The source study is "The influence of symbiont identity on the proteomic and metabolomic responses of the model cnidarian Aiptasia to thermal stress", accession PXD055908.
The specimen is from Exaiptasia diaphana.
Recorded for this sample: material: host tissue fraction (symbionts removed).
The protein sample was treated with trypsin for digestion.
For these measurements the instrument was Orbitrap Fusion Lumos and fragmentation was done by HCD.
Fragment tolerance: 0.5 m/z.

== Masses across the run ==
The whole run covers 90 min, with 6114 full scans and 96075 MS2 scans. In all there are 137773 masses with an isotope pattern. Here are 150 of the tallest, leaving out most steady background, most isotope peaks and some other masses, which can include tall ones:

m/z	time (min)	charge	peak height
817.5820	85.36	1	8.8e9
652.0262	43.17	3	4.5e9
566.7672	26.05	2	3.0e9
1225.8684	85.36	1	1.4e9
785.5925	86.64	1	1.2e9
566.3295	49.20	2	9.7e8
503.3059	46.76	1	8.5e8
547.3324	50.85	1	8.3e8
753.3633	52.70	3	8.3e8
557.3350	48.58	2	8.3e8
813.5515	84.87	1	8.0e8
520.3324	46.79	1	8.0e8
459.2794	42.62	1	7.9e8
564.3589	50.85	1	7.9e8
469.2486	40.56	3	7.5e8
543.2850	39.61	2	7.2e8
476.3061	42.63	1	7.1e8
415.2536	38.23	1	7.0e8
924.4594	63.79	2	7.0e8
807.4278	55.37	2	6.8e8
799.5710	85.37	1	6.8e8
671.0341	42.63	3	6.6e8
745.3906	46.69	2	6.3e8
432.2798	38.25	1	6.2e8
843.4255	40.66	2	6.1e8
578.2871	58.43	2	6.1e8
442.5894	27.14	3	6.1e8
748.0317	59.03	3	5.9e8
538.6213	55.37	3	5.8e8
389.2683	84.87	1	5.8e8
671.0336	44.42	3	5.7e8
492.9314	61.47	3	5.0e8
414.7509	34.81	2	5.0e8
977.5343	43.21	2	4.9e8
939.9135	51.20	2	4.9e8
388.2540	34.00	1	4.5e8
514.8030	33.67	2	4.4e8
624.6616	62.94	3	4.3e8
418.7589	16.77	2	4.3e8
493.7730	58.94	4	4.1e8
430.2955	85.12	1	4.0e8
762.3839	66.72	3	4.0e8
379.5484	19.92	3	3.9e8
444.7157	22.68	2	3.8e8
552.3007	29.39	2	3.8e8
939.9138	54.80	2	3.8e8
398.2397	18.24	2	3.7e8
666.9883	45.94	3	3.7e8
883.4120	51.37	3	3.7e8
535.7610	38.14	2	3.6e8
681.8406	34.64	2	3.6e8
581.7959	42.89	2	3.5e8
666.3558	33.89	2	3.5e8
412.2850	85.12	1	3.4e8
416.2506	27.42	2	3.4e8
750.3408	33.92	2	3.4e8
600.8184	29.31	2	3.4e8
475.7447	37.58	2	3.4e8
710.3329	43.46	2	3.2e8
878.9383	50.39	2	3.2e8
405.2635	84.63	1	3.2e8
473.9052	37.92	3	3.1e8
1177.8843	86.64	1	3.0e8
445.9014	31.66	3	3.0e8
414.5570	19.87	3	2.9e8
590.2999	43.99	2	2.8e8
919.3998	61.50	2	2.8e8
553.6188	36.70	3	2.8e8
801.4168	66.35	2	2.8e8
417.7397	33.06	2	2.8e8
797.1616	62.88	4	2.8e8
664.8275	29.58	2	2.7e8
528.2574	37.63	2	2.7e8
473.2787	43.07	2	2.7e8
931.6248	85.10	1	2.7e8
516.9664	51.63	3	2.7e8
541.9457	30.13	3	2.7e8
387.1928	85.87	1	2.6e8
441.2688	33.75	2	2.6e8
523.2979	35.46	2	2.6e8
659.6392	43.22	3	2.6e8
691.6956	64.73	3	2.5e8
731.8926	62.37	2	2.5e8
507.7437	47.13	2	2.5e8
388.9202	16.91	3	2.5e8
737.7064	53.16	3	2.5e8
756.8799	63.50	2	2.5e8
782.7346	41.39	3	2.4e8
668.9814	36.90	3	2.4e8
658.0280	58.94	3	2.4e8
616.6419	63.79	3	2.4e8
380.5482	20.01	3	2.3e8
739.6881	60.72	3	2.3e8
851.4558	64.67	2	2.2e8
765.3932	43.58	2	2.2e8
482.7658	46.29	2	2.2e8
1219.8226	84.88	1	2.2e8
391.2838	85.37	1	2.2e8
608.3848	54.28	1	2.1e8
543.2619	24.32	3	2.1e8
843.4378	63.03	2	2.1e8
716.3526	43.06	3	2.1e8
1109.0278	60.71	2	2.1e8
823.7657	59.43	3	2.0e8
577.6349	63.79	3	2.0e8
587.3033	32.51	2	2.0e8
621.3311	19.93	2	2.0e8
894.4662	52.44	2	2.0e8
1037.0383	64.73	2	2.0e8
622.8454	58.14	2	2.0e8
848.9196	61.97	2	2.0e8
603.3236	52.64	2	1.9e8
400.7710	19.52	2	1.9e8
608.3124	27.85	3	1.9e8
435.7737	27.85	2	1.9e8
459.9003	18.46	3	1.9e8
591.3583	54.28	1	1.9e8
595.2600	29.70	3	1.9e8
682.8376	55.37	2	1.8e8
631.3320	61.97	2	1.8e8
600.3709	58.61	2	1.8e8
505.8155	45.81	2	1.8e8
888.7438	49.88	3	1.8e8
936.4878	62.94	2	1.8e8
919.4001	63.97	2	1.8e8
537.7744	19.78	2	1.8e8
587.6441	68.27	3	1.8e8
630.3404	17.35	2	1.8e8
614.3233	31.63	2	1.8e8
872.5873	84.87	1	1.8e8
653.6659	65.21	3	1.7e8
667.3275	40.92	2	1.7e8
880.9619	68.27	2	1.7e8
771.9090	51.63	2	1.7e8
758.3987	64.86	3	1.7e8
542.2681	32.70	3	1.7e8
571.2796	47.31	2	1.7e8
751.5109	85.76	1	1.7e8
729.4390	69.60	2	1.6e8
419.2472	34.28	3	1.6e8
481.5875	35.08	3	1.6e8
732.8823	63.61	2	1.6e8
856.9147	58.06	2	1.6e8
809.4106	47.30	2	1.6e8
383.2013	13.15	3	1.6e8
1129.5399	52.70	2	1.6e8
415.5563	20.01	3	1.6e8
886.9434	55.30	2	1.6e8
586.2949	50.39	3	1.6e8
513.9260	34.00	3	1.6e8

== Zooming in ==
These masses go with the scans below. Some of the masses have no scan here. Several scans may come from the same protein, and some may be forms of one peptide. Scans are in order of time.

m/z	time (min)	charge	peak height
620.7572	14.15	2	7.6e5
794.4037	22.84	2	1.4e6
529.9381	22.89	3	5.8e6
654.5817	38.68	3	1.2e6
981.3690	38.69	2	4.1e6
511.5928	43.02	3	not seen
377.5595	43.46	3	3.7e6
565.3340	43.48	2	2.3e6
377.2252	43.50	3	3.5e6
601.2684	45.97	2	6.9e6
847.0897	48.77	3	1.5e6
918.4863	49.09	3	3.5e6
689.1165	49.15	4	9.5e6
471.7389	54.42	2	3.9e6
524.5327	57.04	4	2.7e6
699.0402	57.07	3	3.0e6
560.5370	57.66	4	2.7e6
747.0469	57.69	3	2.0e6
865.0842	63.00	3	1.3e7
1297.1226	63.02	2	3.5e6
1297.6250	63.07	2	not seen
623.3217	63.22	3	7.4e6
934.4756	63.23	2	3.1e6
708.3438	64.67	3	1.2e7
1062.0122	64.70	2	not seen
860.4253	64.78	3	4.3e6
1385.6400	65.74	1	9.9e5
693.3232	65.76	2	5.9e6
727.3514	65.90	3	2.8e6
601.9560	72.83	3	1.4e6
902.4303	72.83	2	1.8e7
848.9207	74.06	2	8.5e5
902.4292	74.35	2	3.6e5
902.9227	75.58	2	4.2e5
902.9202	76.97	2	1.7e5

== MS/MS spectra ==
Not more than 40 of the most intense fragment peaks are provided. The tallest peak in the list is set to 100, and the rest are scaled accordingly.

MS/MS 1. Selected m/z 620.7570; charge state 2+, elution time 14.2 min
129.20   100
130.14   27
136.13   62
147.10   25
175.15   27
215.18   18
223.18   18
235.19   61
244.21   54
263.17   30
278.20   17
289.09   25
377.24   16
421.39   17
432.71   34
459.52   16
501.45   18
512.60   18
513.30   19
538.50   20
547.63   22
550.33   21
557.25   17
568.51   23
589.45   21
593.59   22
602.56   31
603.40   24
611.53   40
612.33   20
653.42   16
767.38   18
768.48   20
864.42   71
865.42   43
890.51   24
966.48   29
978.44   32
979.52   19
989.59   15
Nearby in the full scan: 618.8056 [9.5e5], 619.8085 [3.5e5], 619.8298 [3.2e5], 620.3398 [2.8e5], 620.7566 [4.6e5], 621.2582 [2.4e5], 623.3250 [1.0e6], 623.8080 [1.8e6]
Peak assignments: 147.10 = y1+ +K, 421.39 = y4+ +GGC(+57.02), 550.33 = y5+ +E, 767.38 = y7+ +GC(+57.02), 864.42 = y8+ +P, 432.71 = y8++, 978.44 = y9+ +N, 263.17 = b2+ +YV, 377.24 = b3+ +N, 129.20 = y1-H2O+, 289.09 = y2-H2O+, 513.30 = b5-H2O+, 235.19 = a2+, 611.53 = prec-H2O++, 865.42 = y8+ 13C, 979.52 = y9+ 13C
Candidates:
1) YVNPGC(+57.02)EGGC(+57.02)K (0.99)
Protein: Neurexin-4 (A0A913WRN9)

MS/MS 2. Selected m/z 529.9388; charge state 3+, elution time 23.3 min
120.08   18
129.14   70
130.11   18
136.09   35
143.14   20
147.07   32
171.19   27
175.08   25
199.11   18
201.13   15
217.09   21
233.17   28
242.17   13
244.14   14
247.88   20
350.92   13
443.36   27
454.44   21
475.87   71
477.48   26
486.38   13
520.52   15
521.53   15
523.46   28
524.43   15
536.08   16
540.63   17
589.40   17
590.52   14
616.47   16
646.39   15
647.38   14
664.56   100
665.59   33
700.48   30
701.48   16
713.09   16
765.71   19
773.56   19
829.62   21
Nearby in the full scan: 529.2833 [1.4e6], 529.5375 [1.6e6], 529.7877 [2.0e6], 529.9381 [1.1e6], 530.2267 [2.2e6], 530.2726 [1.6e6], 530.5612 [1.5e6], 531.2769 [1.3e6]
Peak assignments: 175.08 = y1+ +R, 700.48 = y6+, 350.92 = y6++, 664.56 = y12++, 443.36 = y12+++, 713.09 = y13++ +P, 475.87 = y13+++, 233.17 = a2+, 136.09 = Imm-Y, 701.48 = y6+ 13C
Candidates:
1) YPPEEGSKPESVIR (0.90)
Protein: Neurexin-4 (A0A913WRN9)

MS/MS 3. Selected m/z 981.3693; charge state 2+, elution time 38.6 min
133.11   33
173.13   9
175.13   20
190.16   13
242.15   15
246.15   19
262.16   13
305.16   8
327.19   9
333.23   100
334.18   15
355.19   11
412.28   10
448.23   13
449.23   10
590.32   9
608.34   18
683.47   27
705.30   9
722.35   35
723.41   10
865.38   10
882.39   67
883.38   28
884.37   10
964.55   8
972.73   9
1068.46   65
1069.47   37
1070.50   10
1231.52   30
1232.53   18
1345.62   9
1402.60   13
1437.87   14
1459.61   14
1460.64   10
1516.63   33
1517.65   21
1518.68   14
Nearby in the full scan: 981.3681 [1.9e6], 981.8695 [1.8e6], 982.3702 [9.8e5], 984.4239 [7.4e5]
Peak assignments: 175.13 = y1+ +R, 262.16 = y2+ +S, 333.23 = y3+ +A, 448.23 = y4+ +D, 608.34 = y5+ +C(+57.02), 722.35 = y6+ +N, 882.39 = y7+ +C(+57.02), 1068.46 = y8+ +W, 1231.52 = y9+ +Y, 1345.62 = y10+ +N, 1402.60 = y11+ +G, 1459.61 = y12+ +G, 1516.63 = y13+ +G, 173.13 = b2+ +GD, 590.32 = y5-H2O+, 705.30 = y6-NH3+, 865.38 = y7-NH3+, 305.16 = a3+, 972.73 = prec-H2O++, 723.41 = y6+ 13C, 883.38 = y7+ 13C, 1069.47 = y8+ 13C, 1232.53 = y9+ 13C, 1460.64 = y12+ 13C, 1517.65 = y13+ 13C
Candidates:
1) GDC(+57.02)IGGGNYWC(+57.02)NC(+57.02)DASR (0.99)
Protein: Neurexin-4 (A0A913WRN9)

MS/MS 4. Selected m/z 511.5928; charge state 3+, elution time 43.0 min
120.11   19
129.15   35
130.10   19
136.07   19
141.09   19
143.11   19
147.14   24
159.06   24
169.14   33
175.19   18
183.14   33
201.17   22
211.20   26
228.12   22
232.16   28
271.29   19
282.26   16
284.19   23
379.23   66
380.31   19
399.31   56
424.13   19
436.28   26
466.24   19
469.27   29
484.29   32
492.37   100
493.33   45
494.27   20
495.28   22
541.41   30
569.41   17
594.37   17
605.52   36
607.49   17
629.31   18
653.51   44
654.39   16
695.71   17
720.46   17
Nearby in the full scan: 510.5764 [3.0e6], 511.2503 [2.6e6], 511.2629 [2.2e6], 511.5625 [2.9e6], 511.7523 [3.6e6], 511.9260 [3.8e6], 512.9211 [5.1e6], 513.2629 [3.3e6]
Peak assignments: 147.14 = y1+ +K, 495.28 = y5+, 594.37 = y6+ +V, 569.41 = y10++, 653.51 = y12++ +PA, 228.12 = b2+ +LN, 129.15 = y1-H2O+, 211.20 = b2-NH3+, 379.23 = b4-NH3+, 120.11 = Imm-F, 136.07 = Imm-Y, 159.06 = Imm-W, 380.31 = b4-NH3+ 13C
Candidates:
1) LNPAYGHWVGSFGK (0.90)
Protein: Neurexin-4 (A0A913WRN9)

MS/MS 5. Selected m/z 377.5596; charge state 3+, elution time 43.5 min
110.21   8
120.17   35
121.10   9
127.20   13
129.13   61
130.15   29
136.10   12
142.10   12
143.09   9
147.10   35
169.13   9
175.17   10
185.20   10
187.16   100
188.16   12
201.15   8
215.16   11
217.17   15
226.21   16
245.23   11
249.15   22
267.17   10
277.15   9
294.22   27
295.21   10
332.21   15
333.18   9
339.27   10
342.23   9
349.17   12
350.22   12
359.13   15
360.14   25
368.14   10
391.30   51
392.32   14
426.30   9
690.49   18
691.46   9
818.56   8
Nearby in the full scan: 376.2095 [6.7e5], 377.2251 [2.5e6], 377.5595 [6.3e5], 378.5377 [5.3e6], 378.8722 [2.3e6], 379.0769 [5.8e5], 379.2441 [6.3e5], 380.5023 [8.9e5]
Peak assignments: 147.10 = y1+ +K, 294.22 = y2+ +F, 391.30 = y3+ +P, 690.49 = y6+ +LSV, 339.27 = y9+++ +VPK, 215.16 = b2+ +DV, 129.13 = y1-H2O+, 187.16 = a2+, 277.15 = b5++ or y2-NH3+, 120.17 = Imm-F, 392.32 = y3+ 13C, 691.46 = y6+ 13C
Candidates:
1) DVPKLSVPFK isolated at M+1 (0.99)
Protein: Neurexin-4 (A0A913WRN9)

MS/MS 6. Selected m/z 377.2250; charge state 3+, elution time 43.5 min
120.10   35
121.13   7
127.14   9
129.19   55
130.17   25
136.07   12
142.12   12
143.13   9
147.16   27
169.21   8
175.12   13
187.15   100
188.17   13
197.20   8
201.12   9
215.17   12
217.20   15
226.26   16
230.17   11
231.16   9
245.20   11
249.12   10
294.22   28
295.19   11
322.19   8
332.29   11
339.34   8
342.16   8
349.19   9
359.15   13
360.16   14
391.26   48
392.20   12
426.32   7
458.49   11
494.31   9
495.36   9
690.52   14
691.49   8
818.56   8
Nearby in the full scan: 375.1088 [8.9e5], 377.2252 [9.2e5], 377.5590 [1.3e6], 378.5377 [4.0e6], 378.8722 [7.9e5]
Peak assignments: 147.16 = y1+ +K, 294.22 = y2+ +F, 391.26 = y3+ +P, 690.52 = y6+ +LSV, 458.49 = y8++ +PK, 215.17 = b2+ +DV, 129.19 = y1-H2O+, 197.20 = b2-H2O+, 187.15 = a2+, 120.10 = Imm-F, 392.20 = y3+ 13C
Candidates:
1) DVPKLSVPFK (0.99)
Protein: Neurexin-4 (A0A913WRN9)

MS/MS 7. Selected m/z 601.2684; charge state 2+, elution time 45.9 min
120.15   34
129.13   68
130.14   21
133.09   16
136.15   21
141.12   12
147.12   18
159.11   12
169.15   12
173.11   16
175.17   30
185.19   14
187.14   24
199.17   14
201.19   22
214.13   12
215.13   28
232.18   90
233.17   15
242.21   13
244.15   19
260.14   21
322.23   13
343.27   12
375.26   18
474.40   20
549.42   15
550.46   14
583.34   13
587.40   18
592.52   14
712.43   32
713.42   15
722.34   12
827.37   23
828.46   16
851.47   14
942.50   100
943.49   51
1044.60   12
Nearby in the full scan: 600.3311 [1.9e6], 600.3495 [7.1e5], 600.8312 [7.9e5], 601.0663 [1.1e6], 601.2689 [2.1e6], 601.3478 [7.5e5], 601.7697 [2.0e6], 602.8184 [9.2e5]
Peak assignments: 175.17 = y1+ +R, 322.23 = y2+ +F, 549.42 = y4+ +NI, 712.43 = y5+ +Y, 827.37 = y6+ +D, 942.50 = y7+ +D, 260.14 = b2+ +C(+57.02)V, 375.26 = b3+ +D, 242.21 = b2-H2O+, 133.09 = a1+, 232.18 = a2+, 592.52 = prec-H2O++, 120.15 = Imm-F, 136.15 = Imm-Y, 713.42 = y5+ 13C, 828.46 = y6+ 13C, 943.49 = y7+ 13C
Candidates:
1) C(+57.02)VDDYNIFR (0.99)
Protein: Neurexin-4 (A0A913WRN9)

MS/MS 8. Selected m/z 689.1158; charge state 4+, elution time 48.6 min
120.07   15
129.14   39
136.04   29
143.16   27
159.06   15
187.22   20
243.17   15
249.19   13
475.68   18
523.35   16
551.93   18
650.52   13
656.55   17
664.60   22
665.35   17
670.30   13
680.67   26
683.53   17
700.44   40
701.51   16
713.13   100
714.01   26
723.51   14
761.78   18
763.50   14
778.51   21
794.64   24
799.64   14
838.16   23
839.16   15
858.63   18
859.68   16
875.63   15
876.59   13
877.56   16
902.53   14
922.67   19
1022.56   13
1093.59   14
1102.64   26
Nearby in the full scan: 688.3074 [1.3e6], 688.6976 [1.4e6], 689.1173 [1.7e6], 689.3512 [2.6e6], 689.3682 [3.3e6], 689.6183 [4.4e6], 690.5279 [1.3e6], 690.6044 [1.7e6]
Compared with scan 2, the neutral mass is about 1165.64 Da heavier. The peaks in common include scan 2's y6+, y12++, y13++ and y13+++.
Peak assignments: 700.44 = y6+, 664.60 = y12++, 713.13 = y13++ +P, 475.68 = y13+++, 794.64 = y14++ +Y, 858.63 = y15++ +K, 922.67 = y16++ +Q, 799.64 = y21+++, 838.16 = y22+++ +D, 243.17 = b2+ +NQ, 136.04 = Imm-Y, 701.51 = y6+ 13C
Candidates:
1) NQDLNVLLQKYPPEEGSKPESVIR (0.90)
Protein: Neurexin-4 (A0A913WRN9)

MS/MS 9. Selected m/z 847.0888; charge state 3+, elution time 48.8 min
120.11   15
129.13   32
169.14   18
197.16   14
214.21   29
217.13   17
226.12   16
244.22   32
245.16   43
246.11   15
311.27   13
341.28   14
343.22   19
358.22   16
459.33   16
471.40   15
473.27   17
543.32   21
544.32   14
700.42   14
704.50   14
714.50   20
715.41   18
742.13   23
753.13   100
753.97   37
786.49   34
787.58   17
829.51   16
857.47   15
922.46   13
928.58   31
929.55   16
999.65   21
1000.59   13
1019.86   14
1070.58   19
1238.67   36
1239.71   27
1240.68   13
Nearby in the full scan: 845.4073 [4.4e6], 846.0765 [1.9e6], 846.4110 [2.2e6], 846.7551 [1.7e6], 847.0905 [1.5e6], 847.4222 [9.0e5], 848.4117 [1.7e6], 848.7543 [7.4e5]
Peak assignments: 244.22 = y2+ +PK, 459.33 = y4+ +SK, 786.49 = y7+ +PDD, 857.47 = y8+ +A, 999.65 = y10+ +AA, 1070.58 = y11+ +A, 1238.67 = y13+ +PA, 742.13 = y15++ +PM(+15.99), 214.21 = b2+ +VN, 343.22 = b3+ +E, 700.42 = b6+ +PFI, 129.13 = y1-H2O+, 197.16 = b2-NH3+, 928.58 = y9+ or b8+, 120.11 = Imm-F, 787.58 = y7+ 13C, 1000.59 = y10+ 13C, 1239.71 = y13+ 13C
Candidates:
1) VNEPFIDLQPM(+15.99)PAAAAAPDDSKPK isolated at M+1 (0.98)
Protein: Neurexin-4 (A0A913WRN9)

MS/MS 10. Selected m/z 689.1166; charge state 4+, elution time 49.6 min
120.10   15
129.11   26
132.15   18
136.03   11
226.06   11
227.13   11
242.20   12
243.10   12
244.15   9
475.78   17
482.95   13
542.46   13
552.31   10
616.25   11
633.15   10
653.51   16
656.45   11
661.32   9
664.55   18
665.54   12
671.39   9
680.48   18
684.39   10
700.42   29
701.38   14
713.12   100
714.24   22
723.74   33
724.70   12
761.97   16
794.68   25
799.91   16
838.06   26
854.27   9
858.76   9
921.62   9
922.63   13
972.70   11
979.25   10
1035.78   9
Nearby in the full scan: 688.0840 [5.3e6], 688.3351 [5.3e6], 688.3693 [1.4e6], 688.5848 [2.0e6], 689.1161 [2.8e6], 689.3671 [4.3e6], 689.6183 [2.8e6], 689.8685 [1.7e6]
The same precursor as scan 8. Shared peaks include scan 8's y6+, y12++, y13++, y13+++, y14++, y15++, y16++ and y22+++.
Peak assignments: 700.42 = y6+, 972.70 = y9+ +GSK, 664.55 = y12++ +PEE, 713.12 = y13++ +P, 475.78 = y13+++, 794.68 = y14++ +Y, 858.76 = y15++ +K, 922.63 = y16++ +Q, 979.25 = y17++ +L, 1035.78 = y18++ +L, 723.74 = y19+++ +V, 838.06 = y22+++ +DLN, 243.10 = b2+ +NQ, 684.39 = b6+, 226.06 = b2-NH3+, 136.03 = Imm-Y, 701.38 = y6+ 13C
Candidates:
1) NQDLNVLLQKYPPEEGSKPESVIR (0.99)
Protein: Neurexin-4 (A0A913WRN9)

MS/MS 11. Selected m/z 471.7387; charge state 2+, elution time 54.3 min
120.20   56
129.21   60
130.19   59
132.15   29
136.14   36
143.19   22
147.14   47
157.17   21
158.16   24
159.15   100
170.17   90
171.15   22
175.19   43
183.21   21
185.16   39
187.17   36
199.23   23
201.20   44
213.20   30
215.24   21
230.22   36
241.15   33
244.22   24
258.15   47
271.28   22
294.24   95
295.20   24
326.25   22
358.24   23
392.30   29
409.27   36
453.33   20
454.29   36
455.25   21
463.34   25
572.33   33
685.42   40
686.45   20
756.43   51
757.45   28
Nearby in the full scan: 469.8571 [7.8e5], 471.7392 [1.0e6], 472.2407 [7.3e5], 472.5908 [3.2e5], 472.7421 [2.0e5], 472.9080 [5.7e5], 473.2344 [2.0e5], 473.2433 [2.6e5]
Peak assignments: 147.14 = y1+ +K, 294.24 = y2+ +F, 409.27 = y3+ +D, 572.33 = y4+ +Y, 685.42 = y5+ +L, 756.43 = y6+ +A, 258.15 = b2+ +WA, 129.21 = y1-H2O+, 392.30 = y3-NH3+, 230.22 = a2+, 120.20 = Imm-F, 136.14 = Imm-Y, 686.45 = y5+ 13C, 757.45 = y6+ 13C
Candidates:
1) WALYDFK (0.99)
Protein: Neurexin-4 (A0A913WRN9)

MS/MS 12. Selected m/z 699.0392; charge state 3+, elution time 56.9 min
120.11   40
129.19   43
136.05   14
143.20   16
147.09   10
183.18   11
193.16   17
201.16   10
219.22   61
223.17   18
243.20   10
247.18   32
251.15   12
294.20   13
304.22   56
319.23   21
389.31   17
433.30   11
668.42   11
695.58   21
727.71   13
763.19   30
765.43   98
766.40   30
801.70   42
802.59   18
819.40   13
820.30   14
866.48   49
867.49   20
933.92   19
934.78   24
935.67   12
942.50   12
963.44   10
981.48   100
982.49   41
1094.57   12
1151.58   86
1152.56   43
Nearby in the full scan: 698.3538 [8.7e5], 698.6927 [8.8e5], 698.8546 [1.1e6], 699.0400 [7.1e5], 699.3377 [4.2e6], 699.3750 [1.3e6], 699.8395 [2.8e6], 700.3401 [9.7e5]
Peak assignments: 147.09 = y1+ +K, 294.20 = y2+ +F, 942.50 = y7+, 934.78 = y15++, 129.19 = y1-H2O+, 668.42 = b6-H2O+ or y5-NH3+, 120.11 = Imm-F, 136.05 = Imm-Y
Candidates:
1) VKEETVEPIKWALYDFK (0.90)
Protein: Neurexin-4 (A0A913WRN9)

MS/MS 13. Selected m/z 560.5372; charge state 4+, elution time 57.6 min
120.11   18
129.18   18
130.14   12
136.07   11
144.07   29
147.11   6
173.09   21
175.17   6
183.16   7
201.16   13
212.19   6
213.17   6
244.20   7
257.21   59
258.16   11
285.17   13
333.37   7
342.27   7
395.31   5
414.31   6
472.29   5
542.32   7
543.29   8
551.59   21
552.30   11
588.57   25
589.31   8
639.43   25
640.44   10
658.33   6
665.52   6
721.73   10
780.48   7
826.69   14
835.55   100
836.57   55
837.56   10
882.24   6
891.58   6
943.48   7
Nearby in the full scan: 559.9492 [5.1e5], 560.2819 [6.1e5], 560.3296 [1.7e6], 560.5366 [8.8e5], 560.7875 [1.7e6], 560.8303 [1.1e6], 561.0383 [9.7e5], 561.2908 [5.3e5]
Peak assignments: 147.11 = y1+ +K, 665.52 = y5+, 333.37 = y5++, 943.48 = y7+ +YD, 472.29 = y7++, 826.69 = y13++, 551.59 = y13+++, 129.18 = y1-H2O+, 342.27 = b3-H2O+, 721.73 = y11++ or b12-H2O++, 120.11 = Imm-F, 136.07 = Imm-Y
Candidates:
1) EETVEPIKWALYDFKNEK (0.90)
Protein: Neurexin-4 (A0A913WRN9)

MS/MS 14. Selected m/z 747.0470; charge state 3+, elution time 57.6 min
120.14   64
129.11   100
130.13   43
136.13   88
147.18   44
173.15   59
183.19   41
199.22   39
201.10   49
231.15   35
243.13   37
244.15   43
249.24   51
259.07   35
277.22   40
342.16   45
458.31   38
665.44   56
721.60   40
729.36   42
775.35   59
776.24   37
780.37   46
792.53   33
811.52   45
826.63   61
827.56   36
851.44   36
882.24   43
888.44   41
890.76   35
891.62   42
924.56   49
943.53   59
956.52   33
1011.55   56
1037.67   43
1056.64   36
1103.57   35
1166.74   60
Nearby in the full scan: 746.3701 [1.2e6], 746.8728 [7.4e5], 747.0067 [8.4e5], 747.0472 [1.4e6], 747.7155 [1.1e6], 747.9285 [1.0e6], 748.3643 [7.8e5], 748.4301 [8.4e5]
Same neutral mass as scan 13, at another charge and at about the same time. Shared peaks include scan 13's y1+, y5+, y7+ and y13++.
Peak assignments: 147.18 = y1+ +K, 665.44 = y5+, 780.37 = y6+ +D, 943.53 = y7+ +Y, 1056.64 = y8+ +L, 721.60 = y11++ +KWA, 826.63 = y13++ +PI, 259.07 = b2+ +EE, 129.11 = y1-H2O+, 231.15 = a2+, 120.14 = Imm-F, 136.13 = Imm-Y
Candidates:
1) EETVEPIKWALYDFKNEK (0.99)
Protein: Neurexin-4 (A0A913WRN9)

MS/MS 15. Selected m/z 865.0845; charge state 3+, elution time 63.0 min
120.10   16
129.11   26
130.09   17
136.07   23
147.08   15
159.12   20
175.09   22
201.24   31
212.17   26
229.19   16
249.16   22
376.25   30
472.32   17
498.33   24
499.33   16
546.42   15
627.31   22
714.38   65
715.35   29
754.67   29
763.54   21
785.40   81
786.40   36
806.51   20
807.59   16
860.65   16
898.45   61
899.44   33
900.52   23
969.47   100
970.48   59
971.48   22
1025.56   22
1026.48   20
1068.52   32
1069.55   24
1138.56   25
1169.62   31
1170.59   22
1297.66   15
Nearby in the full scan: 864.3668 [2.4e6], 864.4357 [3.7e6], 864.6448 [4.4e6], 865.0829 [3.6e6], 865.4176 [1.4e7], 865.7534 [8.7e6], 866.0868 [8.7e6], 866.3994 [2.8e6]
Peak assignments: 175.09 = y1+ +R, 498.33 = y3+ +YC(+57.02), 627.31 = y4+ +E, 714.38 = y5+ +S, 785.40 = y6+ +A, 898.45 = y7+ +L, 969.47 = y8+ +A, 1068.52 = y9+ +V, 1169.62 = y10+ +T, 1297.66 = y11+ +Q, 229.19 = b2+ +DI, 376.25 = b3+ +M(+15.99), 1025.56 = b8+, 1138.56 = b9+ +I, 763.54 = b13++, 212.17 = b2-NH3+, 754.67 = b13-H2O++, 201.24 = a2+, 120.10 = Imm-F, 136.07 = Imm-Y, 715.35 = y5+ 13C, 786.40 = y6+ 13C, 899.44 = y7+ 13C, 970.48 = y8+ 13C, 1069.55 = y9+ 13C, 1170.59 = y10+ 13C
Candidates:
1) DIM(+15.99)YKPNFISAQTVALASEYC(+57.02)R (0.99)
Protein: Neurexin-4 (A0A913WRN9)

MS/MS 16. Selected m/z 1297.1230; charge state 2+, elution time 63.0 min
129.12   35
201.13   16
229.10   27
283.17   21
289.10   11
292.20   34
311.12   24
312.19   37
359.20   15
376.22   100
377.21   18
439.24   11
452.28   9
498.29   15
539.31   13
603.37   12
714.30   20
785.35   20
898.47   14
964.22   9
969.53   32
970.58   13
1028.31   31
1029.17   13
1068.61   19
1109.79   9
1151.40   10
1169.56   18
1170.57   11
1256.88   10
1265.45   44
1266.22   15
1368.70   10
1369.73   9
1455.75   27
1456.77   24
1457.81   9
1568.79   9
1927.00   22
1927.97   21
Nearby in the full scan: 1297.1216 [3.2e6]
The same neutral mass as scan 15, in a different charge state and at about the same time. The peaks in common include that scan's b3+, y3+, y5+, y6+, y7+, y8+, y9+ and y10+.
Peak assignments: 498.29 = y3+ +YC(+57.02)R, 714.30 = y5+ +SE, 785.35 = y6+ +A, 898.47 = y7+ +L, 969.53 = y8+ +A, 1068.61 = y9+ +V, 1169.56 = y10+ +T, 1368.70 = y12+ +AQ, 1455.75 = y13+ +S, 1568.79 = y14+ +I, 1927.00 = y17+ +PNF, 964.22 = y17++, 1028.31 = y18++ +K, 1109.79 = y19++ +Y, 229.10 = b2+ +DI, 376.22 = b3+ +M(+15.99), 539.31 = b4+ +Y, 359.20 = b3-NH3+, 201.13 = a2+, 377.21 = b3+ 13C, 970.58 = y8+ 13C, 1170.57 = y10+ 13C, 1369.73 = y12+ 13C, 1456.77 = y13+ 13C, 1927.97 = y17+ 13C
Candidates:
1) DIM(+15.99)YKPNFISAQTVALASEYC(+57.02)R (0.99)
Protein: Neurexin-4 (A0A913WRN9)

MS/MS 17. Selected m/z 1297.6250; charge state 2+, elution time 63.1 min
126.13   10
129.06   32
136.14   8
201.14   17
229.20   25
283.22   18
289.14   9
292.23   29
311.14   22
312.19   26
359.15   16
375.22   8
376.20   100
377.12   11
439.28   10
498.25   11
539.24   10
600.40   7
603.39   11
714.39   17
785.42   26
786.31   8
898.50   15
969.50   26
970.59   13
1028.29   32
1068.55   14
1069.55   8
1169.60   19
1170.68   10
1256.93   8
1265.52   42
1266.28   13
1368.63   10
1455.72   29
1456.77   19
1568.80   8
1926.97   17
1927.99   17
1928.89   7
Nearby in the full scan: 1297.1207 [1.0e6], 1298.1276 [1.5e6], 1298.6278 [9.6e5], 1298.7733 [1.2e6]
Peak assignments: 498.25 = y3+ +YC(+57.02)R, 714.39 = y5+ +SE, 785.42 = y6+ +A, 898.50 = y7+ +L, 969.50 = y8+ +A, 1068.55 = y9+ +V, 1169.60 = y10+ +T, 1368.63 = y12+ +AQ, 1455.72 = y13+ +S, 1568.80 = y14+ +I, 1926.97 = y17+ +PNF, 1028.29 = y18++ +K, 229.20 = b2+ +DI, 376.20 = b3+ +M(+15.99), 539.24 = b4+ +Y, 359.15 = b3-NH3+, 201.14 = a2+, 136.14 = Imm-Y, 377.12 = b3+ 13C, 786.31 = y6+ 13C, 970.59 = y8+ 13C, 1069.55 = y9+ 13C, 1170.68 = y10+ 13C, 1456.77 = y13+ 13C, 1927.99 = y17+ 13C
Candidates:
1) DIM(+15.99)YKPNFISAQTVALASEYC(+57.02)R isolated at M+1 (0.99)
Protein: Neurexin-4 (A0A913WRN9)

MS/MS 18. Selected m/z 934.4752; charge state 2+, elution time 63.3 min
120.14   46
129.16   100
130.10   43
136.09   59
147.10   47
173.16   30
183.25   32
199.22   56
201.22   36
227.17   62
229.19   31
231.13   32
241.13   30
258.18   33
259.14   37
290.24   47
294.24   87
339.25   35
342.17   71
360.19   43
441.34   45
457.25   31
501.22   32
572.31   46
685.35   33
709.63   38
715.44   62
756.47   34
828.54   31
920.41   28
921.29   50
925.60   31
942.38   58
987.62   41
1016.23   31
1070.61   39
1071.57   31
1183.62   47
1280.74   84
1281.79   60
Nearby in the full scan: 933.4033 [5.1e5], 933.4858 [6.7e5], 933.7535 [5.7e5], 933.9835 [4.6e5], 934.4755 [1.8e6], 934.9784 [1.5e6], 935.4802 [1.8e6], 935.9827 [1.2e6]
Compared with scan 12, this peptide measures about 227.16 Da lighter. Recurring here: that scan's y1+, y2+ and y7+.
Peak assignments: 147.10 = y1+ +K, 294.24 = y2+ +F, 572.31 = y4+ +YD, 756.47 = y6+ +AL, 942.38 = y7+ +W, 1070.61 = y8+ +K, 1280.74 = y10+ +PI, 259.14 = b2+ +EE, 360.19 = b3+ +T, 129.16 = y1-H2O+, 241.13 = b2-H2O+, 342.17 = b3-H2O+, 231.13 = a2+, 685.35 = y5+ or b6+, 1183.62 = y9+ or b10+, 925.60 = prec-H2O++, 120.14 = Imm-F, 136.09 = Imm-Y, 1071.57 = y8+ 13C, 1281.79 = y10+ 13C
Candidates:
1) EETVEPIKWALYDFK (0.99)
Protein: Neurexin-4 (A0A913WRN9)

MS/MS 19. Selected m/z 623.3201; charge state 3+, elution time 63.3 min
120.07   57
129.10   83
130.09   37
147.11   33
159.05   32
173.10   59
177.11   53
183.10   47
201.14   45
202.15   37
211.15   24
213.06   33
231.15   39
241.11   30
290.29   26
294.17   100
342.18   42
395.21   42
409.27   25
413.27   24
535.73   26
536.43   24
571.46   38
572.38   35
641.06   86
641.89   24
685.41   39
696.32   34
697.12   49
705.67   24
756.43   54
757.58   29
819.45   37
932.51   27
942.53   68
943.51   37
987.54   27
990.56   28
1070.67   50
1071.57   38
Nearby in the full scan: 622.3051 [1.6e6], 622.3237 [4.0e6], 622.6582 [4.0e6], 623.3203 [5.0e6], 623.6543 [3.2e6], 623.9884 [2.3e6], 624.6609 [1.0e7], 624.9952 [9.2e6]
The same neutral mass as scan 18, at another charge and at about the same time. Recurring here: scan 18's y1+, y2+, y6+, y7+ and y8+.
Peak assignments: 147.11 = y1+ +K, 294.17 = y2+ +F, 409.27 = y3+ +D, 685.41 = y5+ +LY, 756.43 = y6+ +A, 942.53 = y7+ +W, 1070.67 = y8+ +K, 535.73 = y8++, 641.06 = y10++ +PI, 705.67 = y11++ +E, 129.10 = y1-H2O+, 241.11 = b2-H2O+, 342.18 = b3-H2O+, 231.15 = a2+, 120.07 = Imm-F, 159.05 = Imm-W, 757.58 = y6+ 13C, 943.51 = y7+ 13C, 1071.57 = y8+ 13C
Candidates:
1) EETVEPIKWALYDFK (0.98)
Protein: Neurexin-4 (A0A913WRN9)

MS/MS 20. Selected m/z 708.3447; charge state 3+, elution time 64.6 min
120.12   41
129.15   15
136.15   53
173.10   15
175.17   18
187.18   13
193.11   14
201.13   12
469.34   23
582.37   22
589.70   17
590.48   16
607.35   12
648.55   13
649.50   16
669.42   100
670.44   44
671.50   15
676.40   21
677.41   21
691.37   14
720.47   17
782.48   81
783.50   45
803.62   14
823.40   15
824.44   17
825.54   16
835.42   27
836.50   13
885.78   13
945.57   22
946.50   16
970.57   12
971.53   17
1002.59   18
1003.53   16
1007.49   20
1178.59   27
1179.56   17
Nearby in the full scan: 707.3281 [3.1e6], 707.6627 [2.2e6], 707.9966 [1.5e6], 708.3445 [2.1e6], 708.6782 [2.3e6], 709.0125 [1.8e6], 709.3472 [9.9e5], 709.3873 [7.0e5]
Peak assignments: 175.17 = y1+ +R, 469.34 = y3+ +FF, 582.37 = y4+ +L, 669.42 = y5+ +S, 782.48 = y6+ +I, 945.57 = y7+ +Y, 1002.59 = y8+ +G, 607.35 = b5+, 720.47 = b6+ +L, 835.42 = b7+ +D, 1007.49 = b9+ +GD, 1178.59 = b11+ +NG, 589.70 = b11++, 971.53 = y17-H2O++, 120.12 = Imm-F, 136.15 = Imm-Y, 670.44 = y5+ 13C, 783.50 = y6+ 13C, 836.50 = b7+ 13C, 946.50 = y7+ 13C, 1179.56 = b11+ 13C
Candidates:
1) YREGTLDGDNGYISLFFR (0.99)
Protein: Neurexin-4 (A0A913WRN9)

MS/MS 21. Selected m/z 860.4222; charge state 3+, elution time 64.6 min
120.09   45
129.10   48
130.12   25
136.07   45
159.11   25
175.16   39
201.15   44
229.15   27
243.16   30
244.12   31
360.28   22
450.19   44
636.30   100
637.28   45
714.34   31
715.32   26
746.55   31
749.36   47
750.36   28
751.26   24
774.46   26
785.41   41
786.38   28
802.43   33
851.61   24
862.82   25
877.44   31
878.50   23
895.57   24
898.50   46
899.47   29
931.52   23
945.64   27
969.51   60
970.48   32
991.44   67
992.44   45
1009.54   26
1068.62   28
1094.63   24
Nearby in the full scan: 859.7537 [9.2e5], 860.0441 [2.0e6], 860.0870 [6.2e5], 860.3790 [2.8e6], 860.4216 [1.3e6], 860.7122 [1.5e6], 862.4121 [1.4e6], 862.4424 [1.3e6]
Peak assignments: 175.16 = y1+ +R, 714.34 = y5+, 785.41 = y6+ +A, 898.50 = y7+ +L, 969.51 = y8+ +A, 1068.62 = y9+ +V, 229.15 = b2+ +DI, 360.28 = b3+ +M, 1009.54 = b8+, 746.55 = b13-H2O++, 201.15 = a2+, 1094.63 = a9+, 120.09 = Imm-F, 136.07 = Imm-Y, 899.47 = y7+ 13C, 970.48 = y8+ 13C
Candidates:
1) DIMYKPNFISAQTVALASEYC(+57.02)R isolated at M+2 (0.90)
Protein: Neurexin-4 (A0A913WRN9)

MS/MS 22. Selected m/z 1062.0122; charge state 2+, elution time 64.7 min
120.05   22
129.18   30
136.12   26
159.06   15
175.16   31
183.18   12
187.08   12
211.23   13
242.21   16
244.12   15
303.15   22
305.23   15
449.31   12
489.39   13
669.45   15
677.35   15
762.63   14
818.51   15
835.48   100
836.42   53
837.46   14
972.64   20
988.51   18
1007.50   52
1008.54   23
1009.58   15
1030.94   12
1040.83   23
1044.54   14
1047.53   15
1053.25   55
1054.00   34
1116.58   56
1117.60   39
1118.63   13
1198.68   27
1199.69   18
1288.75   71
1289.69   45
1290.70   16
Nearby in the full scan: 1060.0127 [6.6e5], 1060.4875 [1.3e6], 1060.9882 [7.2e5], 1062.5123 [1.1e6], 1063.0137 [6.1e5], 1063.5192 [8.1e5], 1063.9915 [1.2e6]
The same neutral mass as scan 20, at another charge and at about the same time. Recurring here: that scan's b7+, b9+, y1+ and y5+.
Peak assignments: 175.16 = y1+ +R, 669.45 = y5+, 1116.58 = y9+, 1288.75 = y11+ +GD, 449.31 = b3+ +YRE, 835.48 = b7+, 1007.50 = b9+ +GD, 305.23 = y2-NH3+, 303.15 = b2-NH3+, 489.39 = b4-NH3+, 818.51 = b7-NH3+, 1053.25 = prec-H2O++, 120.05 = Imm-F, 836.42 = b7+ 13C, 1008.54 = b9+ 13C, 1117.60 = y9+ 13C, 1289.69 = y11+ 13C
Candidates:
1) YREGTLDGDNGYISLFFR (0.90)
Protein: Neurexin-4 (A0A913WRN9)

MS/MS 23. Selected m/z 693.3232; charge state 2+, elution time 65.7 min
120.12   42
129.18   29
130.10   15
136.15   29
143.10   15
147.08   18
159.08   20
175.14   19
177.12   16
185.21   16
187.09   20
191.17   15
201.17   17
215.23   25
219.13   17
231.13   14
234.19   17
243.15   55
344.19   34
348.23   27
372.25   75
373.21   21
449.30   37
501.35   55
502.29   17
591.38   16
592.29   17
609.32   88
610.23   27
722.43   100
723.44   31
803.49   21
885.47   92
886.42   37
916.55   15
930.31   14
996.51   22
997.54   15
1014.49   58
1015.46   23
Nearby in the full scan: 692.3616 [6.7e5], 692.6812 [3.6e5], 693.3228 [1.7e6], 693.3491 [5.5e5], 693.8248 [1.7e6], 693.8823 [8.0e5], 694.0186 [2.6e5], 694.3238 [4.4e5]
Peak assignments: 147.08 = y1+ +K, 234.19 = y2+ +S, 348.23 = y3+ +N, 449.30 = y4+ +T, 609.32 = y5+ +C(+57.02), 722.43 = y6+ +L, 885.47 = y7+ +Y, 1014.49 = y8+ +E, 372.25 = b3+ +(-17.03)-QFI, 501.35 = b4+ +E, 129.18 = y1-H2O+, 591.38 = y5-H2O+, 592.29 = y5-NH3+, 996.51 = y8-H2O+, 231.13 = a2+, 344.19 = a3+, 120.12 = Imm-F, 136.15 = Imm-Y, 373.21 = b3+ 13C, 502.29 = b4+ 13C, 610.23 = y5+ 13C, 723.44 = y6+ 13C, 886.42 = y7+ 13C, 997.54 = y8-H2O+ 13C, 1015.46 = y8+ 13C
Candidates:
1) (-17.03)-QFIEYLC(+57.02)TNSK (0.99)
Protein: Neurexin-4 (A0A913WRN9)

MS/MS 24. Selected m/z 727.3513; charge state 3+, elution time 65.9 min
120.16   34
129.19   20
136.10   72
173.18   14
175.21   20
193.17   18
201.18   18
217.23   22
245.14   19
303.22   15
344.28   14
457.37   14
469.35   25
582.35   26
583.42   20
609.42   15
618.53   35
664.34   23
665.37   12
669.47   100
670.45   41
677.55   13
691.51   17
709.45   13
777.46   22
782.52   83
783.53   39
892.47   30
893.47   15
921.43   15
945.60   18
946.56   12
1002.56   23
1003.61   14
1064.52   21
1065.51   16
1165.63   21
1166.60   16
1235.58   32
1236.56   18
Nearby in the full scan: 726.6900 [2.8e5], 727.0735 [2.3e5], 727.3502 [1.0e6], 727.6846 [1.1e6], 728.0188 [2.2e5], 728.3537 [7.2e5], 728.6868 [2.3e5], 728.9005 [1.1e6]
Peak assignments: 175.21 = y1+ +R, 469.35 = y3+ +FF, 582.35 = y4+ +L, 669.47 = y5+ +S, 782.52 = y6+ +I, 945.60 = y7+ +Y, 1002.56 = y8+ +G, 664.34 = b5+, 777.46 = b6+ +L, 892.47 = b7+ +D, 1064.52 = b9+ +GD, 1235.58 = b11+ +NG, 618.53 = b11++, 609.42 = b11-H2O++, 193.17 = a1+, 120.16 = Imm-F, 136.10 = Imm-Y, 665.37 = b5+ 13C, 670.45 = y5+ 13C, 783.53 = y6+ 13C, 893.47 = b7+ 13C, 946.56 = y7+ 13C, 1065.51 = b9+ 13C, 1236.56 = b11+ 13C
Candidates:
1) (+57.02)-YREGTLDGDNGYISLFFR (0.35)
2) YRE(+57.02)GTLDGDNGYISLFFR (0.20)
The fragments leave the site open.
Protein: Neurexin-4 (A0A913WRN9), if the peptide is right

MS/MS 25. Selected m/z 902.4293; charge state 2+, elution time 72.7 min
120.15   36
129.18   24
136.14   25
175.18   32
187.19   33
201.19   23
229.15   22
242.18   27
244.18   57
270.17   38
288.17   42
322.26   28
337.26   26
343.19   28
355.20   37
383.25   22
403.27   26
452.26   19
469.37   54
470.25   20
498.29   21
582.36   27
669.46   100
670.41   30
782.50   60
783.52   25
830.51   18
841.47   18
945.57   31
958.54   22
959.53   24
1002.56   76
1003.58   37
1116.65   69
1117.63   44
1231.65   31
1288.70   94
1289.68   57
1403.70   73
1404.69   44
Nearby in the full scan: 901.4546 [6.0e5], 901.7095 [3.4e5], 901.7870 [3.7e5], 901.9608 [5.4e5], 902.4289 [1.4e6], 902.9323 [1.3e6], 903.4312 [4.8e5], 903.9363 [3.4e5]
Relative to scan 22, the neutral mass is about 319.17 Da lighter. Shared peaks include that scan's y1+, y5+, y9+ and y11+.
Peak assignments: 175.18 = y1+ +R, 322.26 = y2+ +F, 469.37 = y3+ +F, 582.36 = y4+ +L, 669.46 = y5+ +S, 782.50 = y6+ +I, 945.57 = y7+ +Y, 1002.56 = y8+ +G, 1116.65 = y9+ +N, 1231.65 = y10+ +D, 1288.70 = y11+ +G, 1403.70 = y12+ +D, 187.19 = b2+ +EG, 288.17 = b3+ +T, 452.26 = y3-NH3+, 270.17 = b3-H2O+, 383.25 = b4-H2O+, 498.29 = b5-H2O+, 841.47 = b9-H2O+, 120.15 = Imm-F, 136.14 = Imm-Y, 470.25 = y3+ 13C, 670.41 = y5+ 13C, 783.52 = y6+ 13C, 1003.58 = y8+ 13C, 1117.63 = y9+ 13C, 1289.68 = y11+ 13C, 1404.69 = y12+ 13C
Candidates:
1) EGTLDGDNGYISLFFR (0.99)
Protein: Neurexin-4 (A0A913WRN9)

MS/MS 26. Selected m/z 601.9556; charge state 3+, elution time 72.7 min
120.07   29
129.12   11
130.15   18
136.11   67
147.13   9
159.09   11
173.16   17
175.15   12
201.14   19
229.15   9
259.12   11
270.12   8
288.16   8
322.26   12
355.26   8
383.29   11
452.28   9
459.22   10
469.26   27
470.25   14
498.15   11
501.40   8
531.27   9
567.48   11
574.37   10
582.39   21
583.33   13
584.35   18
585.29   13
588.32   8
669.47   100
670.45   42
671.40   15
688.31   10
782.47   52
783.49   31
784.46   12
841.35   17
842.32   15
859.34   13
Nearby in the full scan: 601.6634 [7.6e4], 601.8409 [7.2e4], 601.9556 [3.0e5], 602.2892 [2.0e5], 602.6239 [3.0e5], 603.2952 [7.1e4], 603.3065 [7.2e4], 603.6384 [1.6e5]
Same neutral mass as scan 25, at another charge and at about the same time. The peaks in common include scan 25's b3+, y1+, y2+, y3+, y4+, y5+ and y6+.
Peak assignments: 175.15 = y1+ +R, 322.26 = y2+ +F, 469.26 = y3+ +F, 582.39 = y4+ +L, 669.47 = y5+ +S, 782.47 = y6+ +I, 288.16 = b3+ +EGT, 688.31 = b7+, 859.34 = b9+ +NG, 452.28 = y3-NH3+, 270.12 = b3-H2O+, 841.35 = b9-H2O+, 159.09 = a2+, 120.07 = Imm-F, 136.11 = Imm-Y, 670.45 = y5+ 13C, 783.49 = y6+ 13C
Candidates:
1) EGTLDGDNGYISLFFR (0.99)
Protein: Neurexin-4 (A0A913WRN9)

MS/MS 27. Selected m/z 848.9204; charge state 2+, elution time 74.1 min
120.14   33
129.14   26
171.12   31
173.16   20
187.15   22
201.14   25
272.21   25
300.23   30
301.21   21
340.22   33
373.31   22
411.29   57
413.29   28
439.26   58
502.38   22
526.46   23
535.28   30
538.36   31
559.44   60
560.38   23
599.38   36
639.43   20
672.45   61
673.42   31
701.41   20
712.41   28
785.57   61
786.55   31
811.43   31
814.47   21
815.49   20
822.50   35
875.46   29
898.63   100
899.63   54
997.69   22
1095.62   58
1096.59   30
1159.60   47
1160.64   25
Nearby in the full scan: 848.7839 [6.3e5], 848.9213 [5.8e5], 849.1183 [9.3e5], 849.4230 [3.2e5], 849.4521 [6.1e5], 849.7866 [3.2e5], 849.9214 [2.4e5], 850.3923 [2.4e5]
Peak assignments: 599.38 = y5+, 712.41 = y6+ +I, 875.46 = y7+ +Y, 1159.60 = y10+ +GNL, 340.22 = b3+ +(-17.03)-QLD, 439.26 = b4+ +V, 538.36 = b5+ +V, 822.50 = b8+ +GNL, 411.29 = a4+, 1160.64 = y10+ 13C
Candidates:
1) (-17.03)-QLDVVGNLYIGGYM(+15.99)R (0.90)
Protein: Neurexin-4 (A0A913WRN9)

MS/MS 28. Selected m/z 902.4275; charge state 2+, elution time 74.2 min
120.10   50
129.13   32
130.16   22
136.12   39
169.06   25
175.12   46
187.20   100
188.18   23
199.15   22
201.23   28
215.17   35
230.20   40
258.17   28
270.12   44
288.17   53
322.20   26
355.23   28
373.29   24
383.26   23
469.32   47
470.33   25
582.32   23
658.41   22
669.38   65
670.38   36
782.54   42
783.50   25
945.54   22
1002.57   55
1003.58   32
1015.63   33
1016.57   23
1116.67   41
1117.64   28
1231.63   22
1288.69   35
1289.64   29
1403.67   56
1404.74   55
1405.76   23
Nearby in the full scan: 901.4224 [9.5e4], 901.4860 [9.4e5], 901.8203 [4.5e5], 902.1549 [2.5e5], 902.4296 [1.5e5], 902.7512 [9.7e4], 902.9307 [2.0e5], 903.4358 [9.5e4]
The same precursor as scan 25, but 2 min later. The peaks in common include that scan's y5+, y6+, y7+, y8+, y9+, y10+, y11+ and y12+.
Peak assignments: 175.12 = y1+ +R, 322.20 = y2+ +F, 469.32 = y3+ +F, 582.32 = y4+ +L, 669.38 = y5+ +S, 782.54 = y6+ +I, 945.54 = y7+ +Y, 1002.57 = y8+ +G, 1116.67 = y9+ +N, 1231.63 = y10+ +D, 1288.69 = y11+ +G, 1403.67 = y12+ +D, 187.20 = b2+ +EG, 288.17 = b3+ +T, 169.06 = b2-H2O+, 270.12 = b3-H2O+, 383.26 = b4-H2O+, 373.29 = a4+, 120.10 = Imm-F, 136.12 = Imm-Y, 670.38 = y5+ 13C, 783.50 = y6+ 13C, 1003.58 = y8+ 13C, 1117.64 = y9+ 13C, 1289.64 = y11+ 13C, 1404.74 = y12+ 13C
Candidates:
1) EGTLDGDNGYISLFFR (0.99)
Protein: Neurexin-4 (A0A913WRN9)

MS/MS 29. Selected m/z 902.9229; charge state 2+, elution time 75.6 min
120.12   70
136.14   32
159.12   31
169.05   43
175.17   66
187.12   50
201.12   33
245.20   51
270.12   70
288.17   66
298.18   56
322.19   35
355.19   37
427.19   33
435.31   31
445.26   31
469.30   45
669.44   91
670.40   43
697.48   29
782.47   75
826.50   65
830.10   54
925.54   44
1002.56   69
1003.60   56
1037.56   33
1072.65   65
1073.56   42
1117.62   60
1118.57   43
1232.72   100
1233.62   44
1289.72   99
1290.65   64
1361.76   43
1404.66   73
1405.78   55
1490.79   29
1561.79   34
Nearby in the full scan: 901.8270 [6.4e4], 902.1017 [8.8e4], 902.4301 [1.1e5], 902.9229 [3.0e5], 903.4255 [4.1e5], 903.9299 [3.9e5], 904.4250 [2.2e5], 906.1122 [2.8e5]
Relative to scan 26, the neutral mass is about 0.99 Da heavier. The peaks in common include that scan's b3+, y1+, y2+, y3+, y5+ and y6+.
Peak assignments: 175.17 = y1+ +R, 322.19 = y2+ +F, 469.30 = y3+ +F, 669.44 = y5+ +SL, 782.47 = y6+ +I, 1002.56 = y8+ +GY, 1117.62 = y9+ +N(+0.98), 1232.72 = y10+ +D, 1289.72 = y11+ +G, 1404.66 = y12+ +D, 187.12 = b2+ +EG, 288.17 = b3+ +T, 169.05 = b2-H2O+, 270.12 = b3-H2O+, 159.12 = a2+, 120.12 = Imm-F, 136.14 = Imm-Y, 670.40 = y5+ 13C, 1118.57 = y9+ 13C, 1233.62 = y10+ 13C, 1290.65 = y11+ 13C, 1405.78 = y12+ 13C
Candidates:
1) EGTLDGDN(+0.98)GYISLFFR (0.95)
Protein: Neurexin-4 (A0A913WRN9)

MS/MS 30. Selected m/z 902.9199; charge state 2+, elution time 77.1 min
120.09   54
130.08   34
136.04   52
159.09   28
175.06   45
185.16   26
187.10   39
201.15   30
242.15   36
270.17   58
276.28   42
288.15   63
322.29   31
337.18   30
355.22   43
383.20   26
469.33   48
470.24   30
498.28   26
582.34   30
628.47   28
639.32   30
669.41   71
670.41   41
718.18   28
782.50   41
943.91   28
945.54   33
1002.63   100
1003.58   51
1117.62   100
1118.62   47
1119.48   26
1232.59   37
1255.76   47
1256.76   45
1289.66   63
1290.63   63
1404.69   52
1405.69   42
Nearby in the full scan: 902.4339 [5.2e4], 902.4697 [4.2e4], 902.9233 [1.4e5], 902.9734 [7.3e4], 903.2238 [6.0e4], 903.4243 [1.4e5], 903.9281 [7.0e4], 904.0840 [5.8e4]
Same precursor as scan 29, but 2 min later. The peaks in common include scan 29's y3+, y5+, y6+, y8+, y9+, y10+, y11+ and y12+.
Peak assignments: 175.06 = y1+ +R, 322.29 = y2+ +F, 469.33 = y3+ +F, 582.34 = y4+ +L, 669.41 = y5+ +S, 782.50 = y6+ +I, 945.54 = y7+ +Y, 1002.63 = y8+ +G, 1117.62 = y9+ +N(+0.98), 1232.59 = y10+ +D, 1289.66 = y11+ +G, 1404.69 = y12+ +D, 187.10 = b2+ +EG, 288.15 = b3+ +T, 270.17 = b3-H2O+, 383.20 = b4-H2O+, 498.28 = b5-H2O+, 159.09 = a2+, 120.09 = Imm-F, 136.04 = Imm-Y, 670.41 = y5+ 13C, 1003.58 = y8+ 13C, 1118.62 = y9+ 13C, 1290.63 = y11+ 13C, 1405.69 = y12+ 13C
Candidates:
1) EGTLDGDN(+0.98)GYISLFFR (0.95)
Protein: Neurexin-4 (A0A913WRN9)

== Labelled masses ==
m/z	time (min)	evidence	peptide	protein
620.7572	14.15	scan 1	YVNPGC(+57.02)EGGC(+57.02)K	Neurexin-4 (A0A913WRN9)
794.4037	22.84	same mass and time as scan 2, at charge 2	YPPEEGSKPESVIR	Neurexin-4 (A0A913WRN9)
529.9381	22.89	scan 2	YPPEEGSKPESVIR	Neurexin-4 (A0A913WRN9)
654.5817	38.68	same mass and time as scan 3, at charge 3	GDC(+57.02)IGGGNYWC(+57.02)NC(+57.02)DASR	Neurexin-4 (A0A913WRN9)
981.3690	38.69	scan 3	GDC(+57.02)IGGGNYWC(+57.02)NC(+57.02)DASR	Neurexin-4 (A0A913WRN9)
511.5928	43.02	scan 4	LNPAYGHWVGSFGK	Neurexin-4 (A0A913WRN9)
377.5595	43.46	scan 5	DVPKLSVPFK isolated at M+1	Neurexin-4 (A0A913WRN9)
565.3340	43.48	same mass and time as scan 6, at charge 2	DVPKLSVPFK	Neurexin-4 (A0A913WRN9)
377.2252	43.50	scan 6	DVPKLSVPFK	Neurexin-4 (A0A913WRN9)
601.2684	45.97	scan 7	C(+57.02)VDDYNIFR	Neurexin-4 (A0A913WRN9)
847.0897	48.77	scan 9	VNEPFIDLQPM(+15.99)PAAAAAPDDSKPK isolated at M+1	Neurexin-4 (A0A913WRN9)
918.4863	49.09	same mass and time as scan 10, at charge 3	NQDLNVLLQKYPPEEGSKPESVIR	Neurexin-4 (A0A913WRN9)
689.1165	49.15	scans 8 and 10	NQDLNVLLQKYPPEEGSKPESVIR	Neurexin-4 (A0A913WRN9)
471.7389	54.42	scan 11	WALYDFK	Neurexin-4 (A0A913WRN9)
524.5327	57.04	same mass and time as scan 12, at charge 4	VKEETVEPIKWALYDFK	Neurexin-4 (A0A913WRN9)
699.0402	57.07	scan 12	VKEETVEPIKWALYDFK	Neurexin-4 (A0A913WRN9)
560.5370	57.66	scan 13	EETVEPIKWALYDFKNEK	Neurexin-4 (A0A913WRN9)
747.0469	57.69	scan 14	EETVEPIKWALYDFKNEK	Neurexin-4 (A0A913WRN9)
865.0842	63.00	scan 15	DIM(+15.99)YKPNFISAQTVALASEYC(+57.02)R	Neurexin-4 (A0A913WRN9)
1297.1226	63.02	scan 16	DIM(+15.99)YKPNFISAQTVALASEYC(+57.02)R	Neurexin-4 (A0A913WRN9)
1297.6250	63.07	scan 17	DIM(+15.99)YKPNFISAQTVALASEYC(+57.02)R isolated at M+1	Neurexin-4 (A0A913WRN9)
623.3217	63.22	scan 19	EETVEPIKWALYDFK	Neurexin-4 (A0A913WRN9)
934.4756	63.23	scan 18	EETVEPIKWALYDFK	Neurexin-4 (A0A913WRN9)
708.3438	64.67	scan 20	YREGTLDGDNGYISLFFR	Neurexin-4 (A0A913WRN9)
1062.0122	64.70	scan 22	YREGTLDGDNGYISLFFR	Neurexin-4 (A0A913WRN9)
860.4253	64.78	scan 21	DIMYKPNFISAQTVALASEYC(+57.02)R isolated at M+2	Neurexin-4 (A0A913WRN9)
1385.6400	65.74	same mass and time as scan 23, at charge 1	(-17.03)-QFIEYLC(+57.02)TNSK	Neurexin-4 (A0A913WRN9)
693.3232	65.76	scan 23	(-17.03)-QFIEYLC(+57.02)TNSK	Neurexin-4 (A0A913WRN9)
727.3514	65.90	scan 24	(+57.02)-YREGTLDGDNGYISLFFR (only a guess)	Neurexin-4 (A0A913WRN9), if the peptide is right
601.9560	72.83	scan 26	EGTLDGDNGYISLFFR	Neurexin-4 (A0A913WRN9)
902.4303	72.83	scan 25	EGTLDGDNGYISLFFR	Neurexin-4 (A0A913WRN9)
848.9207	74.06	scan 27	(-17.03)-QLDVVGNLYIGGYM(+15.99)R	Neurexin-4 (A0A913WRN9)
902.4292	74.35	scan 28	EGTLDGDNGYISLFFR	Neurexin-4 (A0A913WRN9)
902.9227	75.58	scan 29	EGTLDGDN(+0.98)GYISLFFR	Neurexin-4 (A0A913WRN9)
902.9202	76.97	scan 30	EGTLDGDN(+0.98)GYISLFFR	Neurexin-4 (A0A913WRN9)

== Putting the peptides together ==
- Scans 1, 2, 3, 4, 5, 6, 7, 8, 9, 10, 11, 12, 13, 14, 15, 16, 17, 18, 19, 20, 21, 22, 23, 25, 26, 27, 28, 29 and 30: 17 peptides of Neurexin-4 (A0A913WRN9). These scans cover residues 480-536, 541-554, 576-592, 658-675, 767-781, 812-822, 834-842, 981-990, 1022-1041 and 1138-1161 of its 1166 residues. Scan 24 may belong here too.